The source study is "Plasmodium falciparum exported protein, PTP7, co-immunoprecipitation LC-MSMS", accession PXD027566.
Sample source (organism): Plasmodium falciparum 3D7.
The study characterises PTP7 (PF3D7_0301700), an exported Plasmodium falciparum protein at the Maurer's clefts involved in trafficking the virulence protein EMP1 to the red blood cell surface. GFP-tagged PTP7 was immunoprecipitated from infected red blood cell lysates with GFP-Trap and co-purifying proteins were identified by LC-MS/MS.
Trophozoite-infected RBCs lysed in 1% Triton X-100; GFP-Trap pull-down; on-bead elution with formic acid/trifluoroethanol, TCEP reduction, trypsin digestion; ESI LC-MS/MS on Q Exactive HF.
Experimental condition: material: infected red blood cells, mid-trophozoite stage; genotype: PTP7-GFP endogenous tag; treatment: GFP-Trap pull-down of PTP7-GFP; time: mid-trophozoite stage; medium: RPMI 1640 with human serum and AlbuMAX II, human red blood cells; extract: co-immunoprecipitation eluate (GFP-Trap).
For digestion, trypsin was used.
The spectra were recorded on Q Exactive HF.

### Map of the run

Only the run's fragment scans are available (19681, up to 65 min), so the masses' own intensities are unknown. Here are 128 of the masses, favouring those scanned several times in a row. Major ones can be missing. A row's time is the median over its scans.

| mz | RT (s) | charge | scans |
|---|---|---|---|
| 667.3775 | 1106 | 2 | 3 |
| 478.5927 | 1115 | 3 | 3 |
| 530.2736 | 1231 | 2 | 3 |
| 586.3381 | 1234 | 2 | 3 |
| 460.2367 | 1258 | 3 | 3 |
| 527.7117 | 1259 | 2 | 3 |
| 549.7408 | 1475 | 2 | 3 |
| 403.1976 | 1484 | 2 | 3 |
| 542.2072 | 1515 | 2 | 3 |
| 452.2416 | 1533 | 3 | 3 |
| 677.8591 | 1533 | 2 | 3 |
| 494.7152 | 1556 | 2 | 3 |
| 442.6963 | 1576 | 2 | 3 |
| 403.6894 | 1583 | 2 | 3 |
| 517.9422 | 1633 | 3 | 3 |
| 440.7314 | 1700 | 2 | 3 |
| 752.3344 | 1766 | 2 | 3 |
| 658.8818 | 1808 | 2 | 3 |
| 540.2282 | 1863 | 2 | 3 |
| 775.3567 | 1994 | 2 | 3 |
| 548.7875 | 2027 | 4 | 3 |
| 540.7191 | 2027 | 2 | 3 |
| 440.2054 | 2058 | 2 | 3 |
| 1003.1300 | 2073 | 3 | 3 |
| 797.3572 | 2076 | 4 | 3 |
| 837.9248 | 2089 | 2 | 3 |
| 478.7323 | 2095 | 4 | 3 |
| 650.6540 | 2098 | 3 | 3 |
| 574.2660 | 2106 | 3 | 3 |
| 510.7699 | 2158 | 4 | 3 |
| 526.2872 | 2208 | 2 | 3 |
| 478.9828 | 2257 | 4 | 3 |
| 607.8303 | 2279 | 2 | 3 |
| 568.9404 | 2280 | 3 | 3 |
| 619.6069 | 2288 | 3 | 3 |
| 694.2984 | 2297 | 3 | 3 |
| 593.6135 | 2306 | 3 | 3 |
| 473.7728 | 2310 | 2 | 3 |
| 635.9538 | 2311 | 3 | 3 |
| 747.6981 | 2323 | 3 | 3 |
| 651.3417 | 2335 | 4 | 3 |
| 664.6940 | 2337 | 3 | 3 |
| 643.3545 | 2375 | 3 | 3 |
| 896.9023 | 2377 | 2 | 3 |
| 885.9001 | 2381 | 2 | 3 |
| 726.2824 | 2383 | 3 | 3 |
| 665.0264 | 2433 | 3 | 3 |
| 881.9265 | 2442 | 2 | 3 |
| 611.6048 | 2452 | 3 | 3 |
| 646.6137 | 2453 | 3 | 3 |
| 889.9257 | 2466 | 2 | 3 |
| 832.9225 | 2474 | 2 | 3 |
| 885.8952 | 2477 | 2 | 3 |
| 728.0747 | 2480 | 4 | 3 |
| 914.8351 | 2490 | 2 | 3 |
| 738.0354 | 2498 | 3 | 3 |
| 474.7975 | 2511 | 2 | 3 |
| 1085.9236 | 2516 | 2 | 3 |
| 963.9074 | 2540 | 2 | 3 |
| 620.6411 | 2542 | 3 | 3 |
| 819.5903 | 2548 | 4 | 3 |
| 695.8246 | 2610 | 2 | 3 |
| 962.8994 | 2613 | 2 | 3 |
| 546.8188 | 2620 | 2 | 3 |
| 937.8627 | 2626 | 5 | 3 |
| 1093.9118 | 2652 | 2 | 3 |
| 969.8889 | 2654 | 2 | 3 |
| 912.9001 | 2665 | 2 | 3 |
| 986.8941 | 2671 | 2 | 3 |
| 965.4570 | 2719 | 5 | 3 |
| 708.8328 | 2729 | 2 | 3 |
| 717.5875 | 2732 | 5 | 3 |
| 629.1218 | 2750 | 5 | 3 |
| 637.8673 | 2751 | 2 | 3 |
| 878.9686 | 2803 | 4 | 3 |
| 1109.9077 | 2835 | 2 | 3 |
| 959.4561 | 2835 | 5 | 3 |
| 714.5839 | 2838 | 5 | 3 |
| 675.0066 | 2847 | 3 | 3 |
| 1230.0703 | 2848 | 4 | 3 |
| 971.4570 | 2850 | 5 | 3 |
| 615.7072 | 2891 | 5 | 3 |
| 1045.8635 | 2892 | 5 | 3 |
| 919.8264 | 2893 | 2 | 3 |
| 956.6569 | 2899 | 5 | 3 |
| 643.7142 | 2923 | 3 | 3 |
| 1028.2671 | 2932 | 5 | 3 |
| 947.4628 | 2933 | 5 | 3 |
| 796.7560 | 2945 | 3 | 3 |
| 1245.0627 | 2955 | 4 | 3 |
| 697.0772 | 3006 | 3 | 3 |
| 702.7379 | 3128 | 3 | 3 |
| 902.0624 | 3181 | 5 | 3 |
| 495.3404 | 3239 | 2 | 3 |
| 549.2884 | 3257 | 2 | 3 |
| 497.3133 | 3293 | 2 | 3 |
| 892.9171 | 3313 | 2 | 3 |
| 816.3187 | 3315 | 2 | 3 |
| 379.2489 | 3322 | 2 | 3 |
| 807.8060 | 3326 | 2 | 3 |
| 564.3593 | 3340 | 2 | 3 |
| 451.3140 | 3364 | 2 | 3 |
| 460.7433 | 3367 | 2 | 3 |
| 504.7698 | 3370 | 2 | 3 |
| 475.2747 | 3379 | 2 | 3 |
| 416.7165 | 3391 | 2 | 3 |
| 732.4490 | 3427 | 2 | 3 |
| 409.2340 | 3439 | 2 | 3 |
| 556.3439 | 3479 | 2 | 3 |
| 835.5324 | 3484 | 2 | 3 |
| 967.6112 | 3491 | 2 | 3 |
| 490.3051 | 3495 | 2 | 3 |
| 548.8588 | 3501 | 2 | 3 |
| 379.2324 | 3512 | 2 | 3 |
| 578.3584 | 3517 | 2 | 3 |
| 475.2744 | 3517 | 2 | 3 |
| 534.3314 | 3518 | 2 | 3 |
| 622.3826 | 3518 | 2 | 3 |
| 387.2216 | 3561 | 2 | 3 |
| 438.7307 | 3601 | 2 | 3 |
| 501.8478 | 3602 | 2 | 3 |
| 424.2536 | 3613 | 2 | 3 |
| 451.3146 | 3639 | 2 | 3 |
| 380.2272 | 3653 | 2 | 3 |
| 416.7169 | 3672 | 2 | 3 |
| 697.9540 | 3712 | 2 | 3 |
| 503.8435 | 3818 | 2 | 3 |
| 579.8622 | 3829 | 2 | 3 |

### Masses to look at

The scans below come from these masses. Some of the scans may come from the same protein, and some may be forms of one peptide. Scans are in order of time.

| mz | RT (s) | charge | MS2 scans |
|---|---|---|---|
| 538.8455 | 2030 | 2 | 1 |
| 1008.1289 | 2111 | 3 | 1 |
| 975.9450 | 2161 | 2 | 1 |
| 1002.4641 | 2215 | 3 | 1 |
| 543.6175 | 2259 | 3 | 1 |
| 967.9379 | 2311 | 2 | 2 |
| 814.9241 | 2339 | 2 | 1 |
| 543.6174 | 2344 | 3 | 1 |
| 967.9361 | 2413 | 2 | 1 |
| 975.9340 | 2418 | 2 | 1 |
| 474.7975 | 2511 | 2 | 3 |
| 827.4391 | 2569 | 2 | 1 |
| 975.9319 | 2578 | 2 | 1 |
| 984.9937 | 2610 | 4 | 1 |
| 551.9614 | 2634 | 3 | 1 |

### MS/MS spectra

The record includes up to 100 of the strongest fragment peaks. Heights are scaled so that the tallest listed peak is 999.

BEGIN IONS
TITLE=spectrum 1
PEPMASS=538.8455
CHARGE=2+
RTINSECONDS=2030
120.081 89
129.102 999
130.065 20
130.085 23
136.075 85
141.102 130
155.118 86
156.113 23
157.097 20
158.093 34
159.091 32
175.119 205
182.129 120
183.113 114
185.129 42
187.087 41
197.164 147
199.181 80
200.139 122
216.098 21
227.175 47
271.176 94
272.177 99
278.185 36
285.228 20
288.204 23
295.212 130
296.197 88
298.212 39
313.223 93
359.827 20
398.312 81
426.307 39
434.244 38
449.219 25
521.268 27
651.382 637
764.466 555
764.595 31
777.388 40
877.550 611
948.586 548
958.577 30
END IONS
ID: KALILSYIR (confidence 0.99)
Source protein: EMP1 trafficking protein-7 (PTP7, O97336)
Ions assigned: 651.382 y_5, 877.550 y_7, 764.466 y_6, 948.586 y_8, 175.119 y_1, 295.212 b_3-H2O, 200.139 b_2, 182.129 b_2-H2O, 183.113 b_2-NH3, 271.176 y_2-NH3, 313.223 b_3, 296.197 b_3-NH3, 136.075 Y immonium, 398.312 a_4, 199.181 internal LI-CO, 227.175 internal LI, 185.129 internal AL, 426.307 b_4, 298.212 internal ALI, 434.244 y_3-NH3, 158.093 y_1-NH3, 521.268 y_4-NH3, 288.204 y_2, 285.228 a_3

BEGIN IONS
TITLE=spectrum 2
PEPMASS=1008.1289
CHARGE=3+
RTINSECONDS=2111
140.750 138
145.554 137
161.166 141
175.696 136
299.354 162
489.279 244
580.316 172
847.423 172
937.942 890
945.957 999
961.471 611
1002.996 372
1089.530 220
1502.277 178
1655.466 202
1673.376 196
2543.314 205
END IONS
ID: N(deam)GNDNNM(ox)QLLPYANNNKQNTQENISR with an M+1 precursor (confidence 0.40); else NGNDN(deam)NM(ox)QLLPYANNNKQNTQENISR with an M+1 precursor (confidence 0.05); else NGN(deam)DNNM(ox)QLLPYANNNKQNTQENISR with an M+1 precursor (confidence 0.05); else NGNDNN(deam)M(ox)QLLPYANNNKQNTQENISR with an M+1 precursor (confidence 0.05)
Source protein: EMP1 trafficking protein-7 (PTP7, O97336), if the peptide is right
Ions assigned under the best match: 945.957 y_16^2, 961.471 y_8, 489.279 y_4, 1089.530 y_9, 847.423 y_7

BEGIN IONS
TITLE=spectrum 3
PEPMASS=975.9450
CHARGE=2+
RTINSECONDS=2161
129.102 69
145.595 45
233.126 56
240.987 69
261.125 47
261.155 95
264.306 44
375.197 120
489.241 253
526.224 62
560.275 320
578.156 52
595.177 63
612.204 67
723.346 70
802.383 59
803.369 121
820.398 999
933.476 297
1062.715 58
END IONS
ID: NGNDNNM(ox)QLLPYANNNK with an M+1 precursor (confidence 0.90)
Source protein: EMP1 trafficking protein-7 (PTP7, O97336)
Ions assigned: 820.398 y_7, 560.275 y_5, 933.476 y_8, 489.241 y_4, 803.369 y_7-NH3, 375.197 y_3, 261.155 y_2, 723.346 y_6, 129.102 y_1-H2O, 612.204 b_6-NH3

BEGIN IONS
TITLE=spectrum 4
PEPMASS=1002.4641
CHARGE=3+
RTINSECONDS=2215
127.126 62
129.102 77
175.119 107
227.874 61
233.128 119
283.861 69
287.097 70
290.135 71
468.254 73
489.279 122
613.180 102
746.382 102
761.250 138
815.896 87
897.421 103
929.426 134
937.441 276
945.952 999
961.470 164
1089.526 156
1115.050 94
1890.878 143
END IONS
ID: N(deam)GNDNNMQLLPYANNNKQNTQENISR (confidence 0.80); else NGN(deam)DNNMQLLPYANNNKQNTQENISR (confidence 0.05)
Source protein: EMP1 trafficking protein-7 (PTP7, O97336)
Ions assigned under the best match: 945.952 y_16^2, 937.441 y_16-NH3^2, 961.470 y_8, 1089.526 y_9, 1890.878 y_16, 761.250 b_7, 489.279 y_4, 175.119 y_1, 897.421 y_15^2, 746.382 y_6, 613.180 b_6-NH3, 815.896 y_14^2, 287.097 b_3

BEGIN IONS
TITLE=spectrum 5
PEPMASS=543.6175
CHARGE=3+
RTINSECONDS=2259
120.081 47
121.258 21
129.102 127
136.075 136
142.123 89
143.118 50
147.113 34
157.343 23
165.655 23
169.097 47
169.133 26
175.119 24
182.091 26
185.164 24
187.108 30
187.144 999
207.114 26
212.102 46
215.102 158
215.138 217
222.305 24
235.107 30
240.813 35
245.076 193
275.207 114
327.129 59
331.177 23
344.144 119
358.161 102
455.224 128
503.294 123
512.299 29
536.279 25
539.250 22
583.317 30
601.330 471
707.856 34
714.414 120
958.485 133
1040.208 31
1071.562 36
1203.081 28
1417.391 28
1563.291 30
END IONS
ID: TIVDELN(deam)ELPNDKK (confidence 0.98)
Source protein: EMP1 trafficking protein-7 (PTP7, O97336)
Ions assigned: 187.144 a_2, 601.330 y_5, 215.138 b_2, 245.076 internal DE, 215.102 internal VD, 958.485 y_8, 455.224 internal PNDK, 129.102 y_1-H2O, 714.414 y_6, 344.144 internal VDE, 275.207 y_2, 358.161 internal DEL, 327.129 internal PND, 212.102 internal PN, 1071.562 y_9, 147.113 y_1, 707.856 y_12^2, 187.108 y_3-NH3^2, 583.317 y_5-H2O

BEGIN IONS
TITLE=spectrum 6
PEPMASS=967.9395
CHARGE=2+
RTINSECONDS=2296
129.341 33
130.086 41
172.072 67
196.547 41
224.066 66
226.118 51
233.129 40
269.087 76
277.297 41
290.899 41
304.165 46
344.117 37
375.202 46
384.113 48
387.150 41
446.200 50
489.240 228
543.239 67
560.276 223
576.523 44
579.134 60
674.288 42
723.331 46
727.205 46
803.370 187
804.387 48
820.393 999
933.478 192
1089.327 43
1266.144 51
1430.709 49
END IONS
ID: NGNDN(deam)NMQLLPYANNNK (confidence 0.30); else NGNDNN(deam)MQLLPYANNNK (confidence 0.30); else NGNDNNMQ(deam)LLPYANNNK (confidence 0.05); else N(deam)GNDNNMQLLPYANNNK (confidence 0.05)
Source protein: EMP1 trafficking protein-7 (PTP7, O97336), if the peptide is right
Ions assigned under the best match: 820.393 y_7, 489.240 y_4, 560.276 y_5, 933.478 y_8, 803.370 y_7-NH3, 269.087 b_3-NH3, 172.072 b_2, 446.200 internal PYAN, 384.113 b_4-NH3, 375.202 y_3, 674.288 internal PYANNN, 130.086 y_1-NH3

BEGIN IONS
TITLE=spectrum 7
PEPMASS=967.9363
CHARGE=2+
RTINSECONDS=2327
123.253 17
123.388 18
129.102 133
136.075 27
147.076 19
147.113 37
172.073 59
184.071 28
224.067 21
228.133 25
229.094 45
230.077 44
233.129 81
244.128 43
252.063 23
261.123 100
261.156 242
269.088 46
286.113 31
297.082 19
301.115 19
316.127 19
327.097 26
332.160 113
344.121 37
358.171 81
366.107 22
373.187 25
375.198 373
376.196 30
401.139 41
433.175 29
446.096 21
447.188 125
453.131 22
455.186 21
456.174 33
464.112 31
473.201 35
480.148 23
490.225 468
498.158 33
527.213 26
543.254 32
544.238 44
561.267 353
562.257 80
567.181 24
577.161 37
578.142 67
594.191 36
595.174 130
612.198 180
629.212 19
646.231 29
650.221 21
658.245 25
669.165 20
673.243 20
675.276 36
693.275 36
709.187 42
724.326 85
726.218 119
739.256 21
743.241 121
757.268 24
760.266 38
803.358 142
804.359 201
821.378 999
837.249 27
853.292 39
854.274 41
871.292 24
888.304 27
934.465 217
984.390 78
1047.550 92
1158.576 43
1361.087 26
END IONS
ID: NGNDNNMQLLPYAN(deam)NNK (confidence 0.80); else NGNDNNMQLLPYANN(deam)NK (confidence 0.15)
Source protein: EMP1 trafficking protein-7 (PTP7, O97336)
Ions assigned under the best match: 821.378 y_7, 490.225 y_4, 375.198 y_3, 561.267 y_5, 261.156 y_2, 934.465 y_8, 804.359 y_7-NH3, 612.198 b_6-NH3, 129.102 y_1-H2O, 447.188 internal PYAN(deam), 743.241 b_7-NH3, 332.160 internal PYA, 261.123 internal PY, 1047.550 y_9, 724.326 y_6, 358.171 y_3-NH3, 233.129 internal PY-CO, 984.390 b_9-NH3, 172.073 b_2, 269.088 b_3-NH3, 229.094 internal NN, 230.077 internal ND, 544.238 y_5-NH3, 244.128 y_2-NH3, 1158.576 y_10-NH3, 401.139 b_4, 760.266 b_7, 147.113 y_1, 344.121 internal NDN, 675.276 internal PYAN(deam)NN, 473.201 y_4-NH3, 498.158 b_5-NH3, 286.113 b_3, 136.075 Y immonium, 871.292 b_8-NH3, 301.115 internal AN(deam)N

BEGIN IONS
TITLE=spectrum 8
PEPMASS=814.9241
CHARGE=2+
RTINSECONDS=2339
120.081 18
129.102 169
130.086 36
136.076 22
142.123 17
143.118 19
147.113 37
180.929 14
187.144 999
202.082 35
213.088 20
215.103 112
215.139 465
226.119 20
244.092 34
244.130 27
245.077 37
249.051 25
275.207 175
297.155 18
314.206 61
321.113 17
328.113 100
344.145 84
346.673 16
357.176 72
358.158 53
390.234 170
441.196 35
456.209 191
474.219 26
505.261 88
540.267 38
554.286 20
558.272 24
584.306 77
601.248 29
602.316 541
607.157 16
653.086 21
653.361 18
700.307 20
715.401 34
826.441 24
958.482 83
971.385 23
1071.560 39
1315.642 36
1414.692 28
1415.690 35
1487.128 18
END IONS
Same neutral mass as scan 5, at another charge. A modification may sit on another residue here, which would move the fragments between the two sites. Shared peaks include scan 5's b_2, y_1, y_2, y_8 and y_9.
ID: TIVDELNELPN(deam)DKK (confidence 0.99)
Source protein: EMP1 trafficking protein-7 (PTP7, O97336)
Ions assigned: 187.144 a_2, 602.316 y_5, 215.139 b_2, 456.209 internal PN(deam)DK, 275.207 y_2, 390.234 y_3, 129.102 y_1-H2O, 215.103 internal VD, 328.113 internal PN(deam)D, 505.261 y_4, 344.145 internal VDE, 958.482 y_8, 584.306 y_5-H2O, 357.176 internal ELN, 314.206 b_3, 358.158 internal DEL, 1071.560 y_9, 540.267 b_5-H2O, 147.113 y_1, 245.077 internal DE, 130.086 y_1-NH3, 1315.642 y_11, 441.196 internal LPN(deam)D, 1415.690 y_12 13C, 715.401 y_6, 244.092 internal NE, 1414.692 y_12, 244.130 internal DK, 558.272 b_5, 826.441 y_7-H2O, 213.088 internal PN(deam), 653.361 b_6-H2O

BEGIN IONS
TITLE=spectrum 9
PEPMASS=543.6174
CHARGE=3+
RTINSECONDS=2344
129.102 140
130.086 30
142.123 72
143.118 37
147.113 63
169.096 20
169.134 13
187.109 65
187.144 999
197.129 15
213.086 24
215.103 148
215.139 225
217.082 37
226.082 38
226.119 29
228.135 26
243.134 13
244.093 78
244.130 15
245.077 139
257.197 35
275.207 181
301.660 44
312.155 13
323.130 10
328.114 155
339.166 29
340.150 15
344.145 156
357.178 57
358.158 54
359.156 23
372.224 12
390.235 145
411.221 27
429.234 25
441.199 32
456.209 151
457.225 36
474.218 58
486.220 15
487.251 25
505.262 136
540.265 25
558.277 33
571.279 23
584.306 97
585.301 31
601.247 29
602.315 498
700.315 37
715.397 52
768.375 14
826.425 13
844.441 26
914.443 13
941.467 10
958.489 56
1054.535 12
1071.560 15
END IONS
Same precursor as scan 5. A modification may sit on another residue here, which would move the fragments between the two sites. Recurring here: that scan's b_2, y_1, y_2, y_8 and y_9.
ID: TIVDELNELPN(deam)DKK (confidence 0.99)
Source protein: EMP1 trafficking protein-7 (PTP7, O97336)
Ions assigned: 187.144 a_2, 602.315 y_5, 215.139 b_2, 275.207 y_2, 344.145 internal VDE, 328.114 internal PN(deam)D, 456.209 internal PN(deam)DK, 215.103 internal VD, 390.235 y_3, 129.102 y_1-H2O, 245.077 internal DE, 505.262 y_4, 584.306 y_5-H2O, 244.093 internal NE, 187.109 y_3-NH3^2, 147.113 y_1, 357.178 internal ELN, 958.489 y_8, 358.158 internal DEL, 715.397 y_6, 301.660 y_5^2, 226.082 internal NE-H2O, 217.082 internal DE-CO, 257.197 y_2-H2O, 558.277 b_5, 441.199 internal LPN(deam)D, 130.086 y_1-NH3, 339.166 internal ELN-H2O, 411.221 b_4-H2O, 228.135 internal LN, 844.441 y_7, 540.265 b_5-H2O, 487.251 y_4-H2O, 429.234 b_4, 213.086 internal PN(deam), 359.156 internal N(deam)DK, 1071.560 y_9, 340.150 internal DEL-H2O, 486.220 internal ELNE, 197.129 b_2-H2O, 244.130 y_4-H2O^2, 768.375 b_7-NH3, 826.425 y_7-H2O, 914.443 b_8, 243.134 internal EL, 372.224 y_3-H2O, 1054.535 y_9-NH3

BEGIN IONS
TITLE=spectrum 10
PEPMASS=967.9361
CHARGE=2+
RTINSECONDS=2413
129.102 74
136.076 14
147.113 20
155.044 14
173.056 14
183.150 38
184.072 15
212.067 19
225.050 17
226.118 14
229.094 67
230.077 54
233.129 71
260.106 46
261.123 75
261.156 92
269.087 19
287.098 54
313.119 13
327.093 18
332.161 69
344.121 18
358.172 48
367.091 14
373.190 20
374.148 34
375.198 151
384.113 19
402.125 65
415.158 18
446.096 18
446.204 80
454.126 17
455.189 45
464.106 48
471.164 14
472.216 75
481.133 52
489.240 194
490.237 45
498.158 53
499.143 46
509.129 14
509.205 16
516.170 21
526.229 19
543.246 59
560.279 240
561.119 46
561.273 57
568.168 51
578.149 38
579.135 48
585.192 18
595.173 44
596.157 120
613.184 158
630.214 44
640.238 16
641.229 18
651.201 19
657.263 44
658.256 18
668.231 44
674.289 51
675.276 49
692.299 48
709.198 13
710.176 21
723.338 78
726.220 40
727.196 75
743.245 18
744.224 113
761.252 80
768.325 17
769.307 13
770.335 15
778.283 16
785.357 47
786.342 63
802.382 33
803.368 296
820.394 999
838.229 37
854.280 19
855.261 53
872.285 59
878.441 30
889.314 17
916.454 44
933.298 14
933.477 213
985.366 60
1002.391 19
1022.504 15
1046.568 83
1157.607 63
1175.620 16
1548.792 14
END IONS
ID: N(deam)GNDNNMQLLPYANNNK (confidence 0.95)
Source protein: EMP1 trafficking protein-7 (PTP7, O97336)
Ions assigned: 820.394 y_7, 803.368 y_7-NH3, 560.279 y_5, 933.477 y_8, 489.240 y_4, 613.184 b_6-NH3, 375.198 y_3, 744.224 b_7-NH3, 261.156 y_2, 1046.568 y_9, 446.204 internal PYAN, 761.252 b_7, 723.338 y_6, 261.123 internal PY, 472.216 y_4-NH3, 129.102 y_1-H2O, 233.129 internal PY-CO, 332.161 internal PYA, 229.094 internal NN, 402.125 b_4, 985.366 b_9-NH3, 543.246 y_5-NH3, 872.285 b_8-NH3, 287.098 b_3, 230.077 internal ND, 498.158 b_5-H2O, 674.289 internal PYANNN, 358.172 y_3-NH3, 260.106 internal MQ, 499.143 b_5-NH3, 916.454 y_8-NH3, 630.214 b_6, 374.148 internal NMQ, 516.170 b_5, 147.113 y_1, 373.190 internal MQL, 1002.391 b_9, 384.113 b_4-H2O, 269.087 b_3-H2O, 344.121 internal NDN, 743.245 b_7-H2O, 889.314 b_8, 136.076 Y immonium, 155.044 b_2-H2O, 173.056 b_2

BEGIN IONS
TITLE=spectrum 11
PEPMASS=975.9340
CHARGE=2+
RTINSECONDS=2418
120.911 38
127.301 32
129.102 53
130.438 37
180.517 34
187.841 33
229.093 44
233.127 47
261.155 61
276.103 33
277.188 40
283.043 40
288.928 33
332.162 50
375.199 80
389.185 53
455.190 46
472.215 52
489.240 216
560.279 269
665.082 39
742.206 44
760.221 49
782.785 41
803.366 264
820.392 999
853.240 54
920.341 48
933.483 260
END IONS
Against scan 10, this peptide measures about 16.00 Da heavier. Shared peaks include scan 10's y_2, y_3, y_4, y_5, y_7 and y_8.
ID: N(deam)GNDNNM(ox)QLLPYANNNK (confidence 0.65); else NGNDN(deam)NM(ox)QLLPYANNNK (confidence 0.10); else NGN(deam)DNNM(ox)QLLPYANNNK (confidence 0.10)
Source protein: EMP1 trafficking protein-7 (PTP7, O97336)
Ions assigned under the best match: 820.392 y_7, 560.279 y_5, 803.366 y_7-NH3, 933.483 y_8, 489.240 y_4, 375.199 y_3, 261.155 y_2, 129.102 y_1-H2O, 389.185 internal M(ox)QL, 472.215 y_4-NH3, 332.162 internal PYA, 760.221 b_7-NH3, 229.093 internal NN, 276.103 internal M(ox)Q

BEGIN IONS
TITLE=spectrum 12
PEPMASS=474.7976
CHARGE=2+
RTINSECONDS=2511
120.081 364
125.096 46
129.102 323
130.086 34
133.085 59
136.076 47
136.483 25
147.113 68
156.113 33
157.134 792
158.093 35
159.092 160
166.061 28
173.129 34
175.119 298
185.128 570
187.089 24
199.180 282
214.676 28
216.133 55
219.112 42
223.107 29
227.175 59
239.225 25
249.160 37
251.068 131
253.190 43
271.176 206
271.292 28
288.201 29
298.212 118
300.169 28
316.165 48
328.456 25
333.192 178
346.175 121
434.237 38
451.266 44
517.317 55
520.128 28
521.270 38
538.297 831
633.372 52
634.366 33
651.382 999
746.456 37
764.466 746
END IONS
Against scan 1, the neutral mass is about 128.10 Da lighter. The peaks in common include scan 1's y_1, y_2, y_5 and y_6. Shifted by that mass: that scan's b_3 to 185.128 (b_2 here), b_4 to 298.212 (b_3 here).
ID: ALILSYIR (confidence 0.99)
Source protein: EMP1 trafficking protein-7 (PTP7, O97336)
Ions assigned: 651.382 y_5, 538.297 y_4, 157.134 a_2, 764.466 y_6, 185.128 b_2, 175.119 y_1, 199.180 internal LI-CO, 271.176 y_2-NH3, 298.212 b_3, 227.175 internal LI, 633.372 y_5-H2O, 136.076 Y immonium, 451.266 y_3, 434.237 y_3-NH3, 521.270 y_4-NH3, 746.456 y_6-H2O, 158.093 y_1-NH3, 288.201 y_2

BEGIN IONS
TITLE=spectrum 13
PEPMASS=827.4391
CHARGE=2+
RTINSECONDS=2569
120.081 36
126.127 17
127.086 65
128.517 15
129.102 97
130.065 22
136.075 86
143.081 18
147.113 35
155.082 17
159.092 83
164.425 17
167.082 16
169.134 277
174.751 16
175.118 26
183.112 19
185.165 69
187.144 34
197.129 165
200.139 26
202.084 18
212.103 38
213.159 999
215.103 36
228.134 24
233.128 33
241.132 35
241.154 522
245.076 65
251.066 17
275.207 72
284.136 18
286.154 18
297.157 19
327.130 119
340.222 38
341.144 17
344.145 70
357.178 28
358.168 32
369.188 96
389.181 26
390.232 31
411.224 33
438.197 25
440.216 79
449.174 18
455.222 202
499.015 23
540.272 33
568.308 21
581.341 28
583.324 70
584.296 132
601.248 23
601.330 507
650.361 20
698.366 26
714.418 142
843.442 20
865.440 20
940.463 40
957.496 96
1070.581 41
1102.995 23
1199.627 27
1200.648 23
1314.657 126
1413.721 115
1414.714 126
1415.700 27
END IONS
Compared with scan 8, this peptide measures about 25.03 Da heavier. The peaks in common include scan 8's y_1, y_2 and y_3.
ID: (+26)-TIVDELNELPNDKK (confidence 0.90)
Source protein: EMP1 trafficking protein-7 (PTP7, O97336)
Ions assigned: 213.159 a_2, 241.154 b_2, 601.330 y_5, 455.222 internal PNDK, 714.418 y_6, 584.296 b_5, 1414.714 y_12 13C, 1314.657 y_11, 327.130 internal PND, 1413.721 y_12, 129.102 y_1-H2O, 957.496 y_8, 440.216 internal LPND, 275.207 y_2, 344.145 internal VDE, 583.324 y_5-H2O, 245.076 internal DE, 1070.581 y_9, 940.463 b_8, 340.222 b_3, 212.103 internal PN, 215.103 internal VD, 147.113 y_1, 390.232 y_3, 357.178 internal ELN, 1199.627 y_10, 200.139 internal LN-CO, 698.366 y_12-H2O^2, 228.134 internal LN

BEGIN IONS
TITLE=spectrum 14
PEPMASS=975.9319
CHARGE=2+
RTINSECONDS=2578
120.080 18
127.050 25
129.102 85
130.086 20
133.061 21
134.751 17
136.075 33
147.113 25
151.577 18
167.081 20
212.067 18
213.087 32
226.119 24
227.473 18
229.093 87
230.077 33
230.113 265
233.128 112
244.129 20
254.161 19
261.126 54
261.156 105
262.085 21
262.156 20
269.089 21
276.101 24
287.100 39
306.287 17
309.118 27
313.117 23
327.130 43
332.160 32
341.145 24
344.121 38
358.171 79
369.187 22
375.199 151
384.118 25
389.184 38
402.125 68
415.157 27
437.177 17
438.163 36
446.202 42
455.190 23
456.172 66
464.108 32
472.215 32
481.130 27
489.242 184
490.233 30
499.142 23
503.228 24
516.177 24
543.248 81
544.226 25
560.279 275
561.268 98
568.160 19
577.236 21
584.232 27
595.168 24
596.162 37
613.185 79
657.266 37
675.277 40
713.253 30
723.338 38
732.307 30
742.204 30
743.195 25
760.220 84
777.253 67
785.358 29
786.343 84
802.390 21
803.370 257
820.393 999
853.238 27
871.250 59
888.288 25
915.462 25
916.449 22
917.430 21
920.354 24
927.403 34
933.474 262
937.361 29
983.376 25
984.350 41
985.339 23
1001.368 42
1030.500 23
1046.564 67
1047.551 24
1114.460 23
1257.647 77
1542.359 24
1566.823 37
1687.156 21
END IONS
Relative to scan 10, the neutral mass is about 15.99 Da heavier. Shared peaks include scan 10's y_2, y_3, y_4, y_5, y_6, y_7, y_8 and y_9. Moved by the same mass: scan 10's b_7 to 777.253.
ID: N(deam)GNDNNM(ox)QLLPYANNNK (confidence 0.65); else NGN(deam)DNNM(ox)QLLPYANNNK (confidence 0.30)
Source protein: EMP1 trafficking protein-7 (PTP7, O97336)
Ions assigned under the best match: 820.393 y_7, 560.279 y_5, 933.474 y_8, 803.370 y_7-NH3, 489.242 y_4, 375.199 y_3, 261.156 y_2, 229.093 internal NN, 129.102 y_1-H2O, 760.220 b_7-NH3, 543.248 y_5-NH3, 358.171 y_3-NH3, 613.185 b_6-NH3, 402.125 b_4, 1046.564 y_9, 777.253 b_7, 446.202 internal PYAN, 1001.368 b_9-NH3, 287.100 b_3, 344.121 internal NDN, 723.338 y_6, 389.184 internal M(ox)QL, 230.077 internal ND, 136.075 Y immonium, 472.215 y_4-NH3, 332.160 internal PYA, 713.253 b_7-CH4SO, 147.113 y_1, 888.288 b_8-NH3, 384.118 b_4-H2O, 503.228 internal NM(ox)QL, 276.101 internal M(ox)Q, 499.142 b_5-NH3, 916.449 y_8-NH3, 269.089 b_3-H2O, 262.085 internal NM(ox), 244.129 y_2-NH3, 130.086 y_1-NH3

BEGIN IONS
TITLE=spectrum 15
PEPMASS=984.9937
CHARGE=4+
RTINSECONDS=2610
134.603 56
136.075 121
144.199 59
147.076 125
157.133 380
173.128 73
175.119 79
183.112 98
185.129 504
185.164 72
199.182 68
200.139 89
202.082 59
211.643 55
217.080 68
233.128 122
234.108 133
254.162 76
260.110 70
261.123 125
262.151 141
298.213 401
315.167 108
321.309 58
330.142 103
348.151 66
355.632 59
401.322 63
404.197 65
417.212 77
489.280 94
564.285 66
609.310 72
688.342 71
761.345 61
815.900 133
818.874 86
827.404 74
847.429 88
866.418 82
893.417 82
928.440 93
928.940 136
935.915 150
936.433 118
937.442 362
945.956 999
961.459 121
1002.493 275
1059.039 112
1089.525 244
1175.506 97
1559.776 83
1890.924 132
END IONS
ID: ALILSYIRN(deam)GNDNNMQLLPYANNNKQNTQENISR with an M+2 precursor (confidence 0.50); else ALILSYIRNGNDN(deam)NMQLLPYANNNKQNTQENISR with an M+2 precursor (confidence 0.10); else ALILSYIRNGNDNN(deam)MQLLPYANNNKQNTQENISR with an M+2 precursor (confidence 0.10); else ALILSYIRNGN(deam)DNNMQLLPYANNNKQNTQENISR with an M+2 precursor (confidence 0.10)
Source protein: EMP1 trafficking protein-7 (PTP7, O97336)
Ions assigned under the best match: 945.956 y_16^2, 185.129 b_2, 298.213 b_3, 157.133 a_2, 937.442 y_16-NH3^2, 1002.493 y_17^2, 1089.525 y_9, 262.151 y_2, 815.900 y_14^2, 1890.924 y_16, 261.123 internal PY, 233.128 internal PY-CO, 136.075 Y immonium, 961.459 y_8, 1059.039 y_18^2, 315.167 internal NIS, 489.280 y_4, 847.429 y_7, 1559.776 b_14, 175.119 y_1, 609.310 y_10^2

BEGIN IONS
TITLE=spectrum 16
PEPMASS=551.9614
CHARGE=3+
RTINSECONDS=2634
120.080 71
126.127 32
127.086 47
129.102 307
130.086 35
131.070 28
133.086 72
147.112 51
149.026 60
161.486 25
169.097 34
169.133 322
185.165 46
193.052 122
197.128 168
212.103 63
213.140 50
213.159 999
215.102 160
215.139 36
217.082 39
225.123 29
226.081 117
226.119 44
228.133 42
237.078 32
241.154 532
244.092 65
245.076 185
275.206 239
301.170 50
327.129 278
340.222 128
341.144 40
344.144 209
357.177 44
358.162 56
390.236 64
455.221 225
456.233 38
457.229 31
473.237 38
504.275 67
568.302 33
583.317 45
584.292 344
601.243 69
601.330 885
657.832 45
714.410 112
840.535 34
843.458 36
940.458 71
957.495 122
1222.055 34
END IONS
Same neutral mass as scan 13, in a different charge state. Shared peaks include that scan's b_5, b_8, y_1, y_2, y_3, y_5, y_6 and y_8.
ID: (+26)-TIVDELNELPNDKK (confidence 0.90)
Source protein: EMP1 trafficking protein-7 (PTP7, O97336)
Ions assigned: 213.159 a_2, 601.330 y_5, 241.154 b_2, 584.292 b_5, 129.102 y_1-H2O, 327.129 internal PND, 275.206 y_2, 455.221 internal PNDK, 344.144 internal VDE, 245.076 internal DE, 215.102 internal VD, 340.222 b_3, 957.495 y_8, 226.081 internal NE-H2O, 714.410 y_6, 940.458 b_8, 504.275 y_4, 244.092 internal NE, 390.236 y_3, 212.103 internal PN, 358.162 internal DEL, 147.112 y_1, 301.170 y_5^2, 657.832 y_11^2, 583.317 y_5-H2O, 357.177 internal ELN, 228.133 internal LN, 217.082 internal DE-CO, 843.458 y_7, 130.086 y_1-NH3, 457.229 internal IVDE

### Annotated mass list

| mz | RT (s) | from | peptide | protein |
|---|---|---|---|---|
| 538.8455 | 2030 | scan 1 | KALILSYIR | PTP7 |
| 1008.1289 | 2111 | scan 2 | N(deam)GNDNNM(ox)QLLPYANNNKQNTQENISR with an M+1 precursor (only a guess) | PTP7, if the peptide is right |
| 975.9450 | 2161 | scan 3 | NGNDNNM(ox)QLLPYANNNK with an M+1 precursor | PTP7 |
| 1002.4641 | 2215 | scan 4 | N(deam)GNDNNMQLLPYANNNKQNTQENISR (uncertain) | PTP7 |
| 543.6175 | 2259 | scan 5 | TIVDELN(deam)ELPNDKK | PTP7 |
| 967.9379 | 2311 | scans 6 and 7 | NGNDNNMQLLPYAN(deam)NNK (site uncertain) | PTP7 |
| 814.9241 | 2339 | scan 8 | TIVDELNELPN(deam)DKK | PTP7 |
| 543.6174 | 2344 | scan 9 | TIVDELNELPN(deam)DKK | PTP7 |
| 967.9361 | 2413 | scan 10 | N(deam)GNDNNMQLLPYANNNK | PTP7 |
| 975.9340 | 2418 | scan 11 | N(deam)GNDNNM(ox)QLLPYANNNK (uncertain) | PTP7 |
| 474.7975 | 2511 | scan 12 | ALILSYIR | PTP7 |
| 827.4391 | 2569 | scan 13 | (+26)-TIVDELNELPNDKK | PTP7 |
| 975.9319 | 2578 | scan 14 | N(deam)GNDNNM(ox)QLLPYANNNK (site uncertain) | PTP7 |
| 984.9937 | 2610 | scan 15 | ALILSYIRN(deam)GNDNNMQLLPYANNNKQNTQENISR with an M+2 precursor (uncertain) | PTP7 |
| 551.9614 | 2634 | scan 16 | (+26)-TIVDELNELPNDKK | PTP7 |

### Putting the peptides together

- Scans 1, 3, 4, 5, 7, 8, 9, 10, 11, 12, 13, 14, 15 and 16: 6 peptides of EMP1 trafficking protein-7 (PTP7, O97336). These scans cover residues 161-208 of its 317 residues. Scans 2 and 6 may belong here too.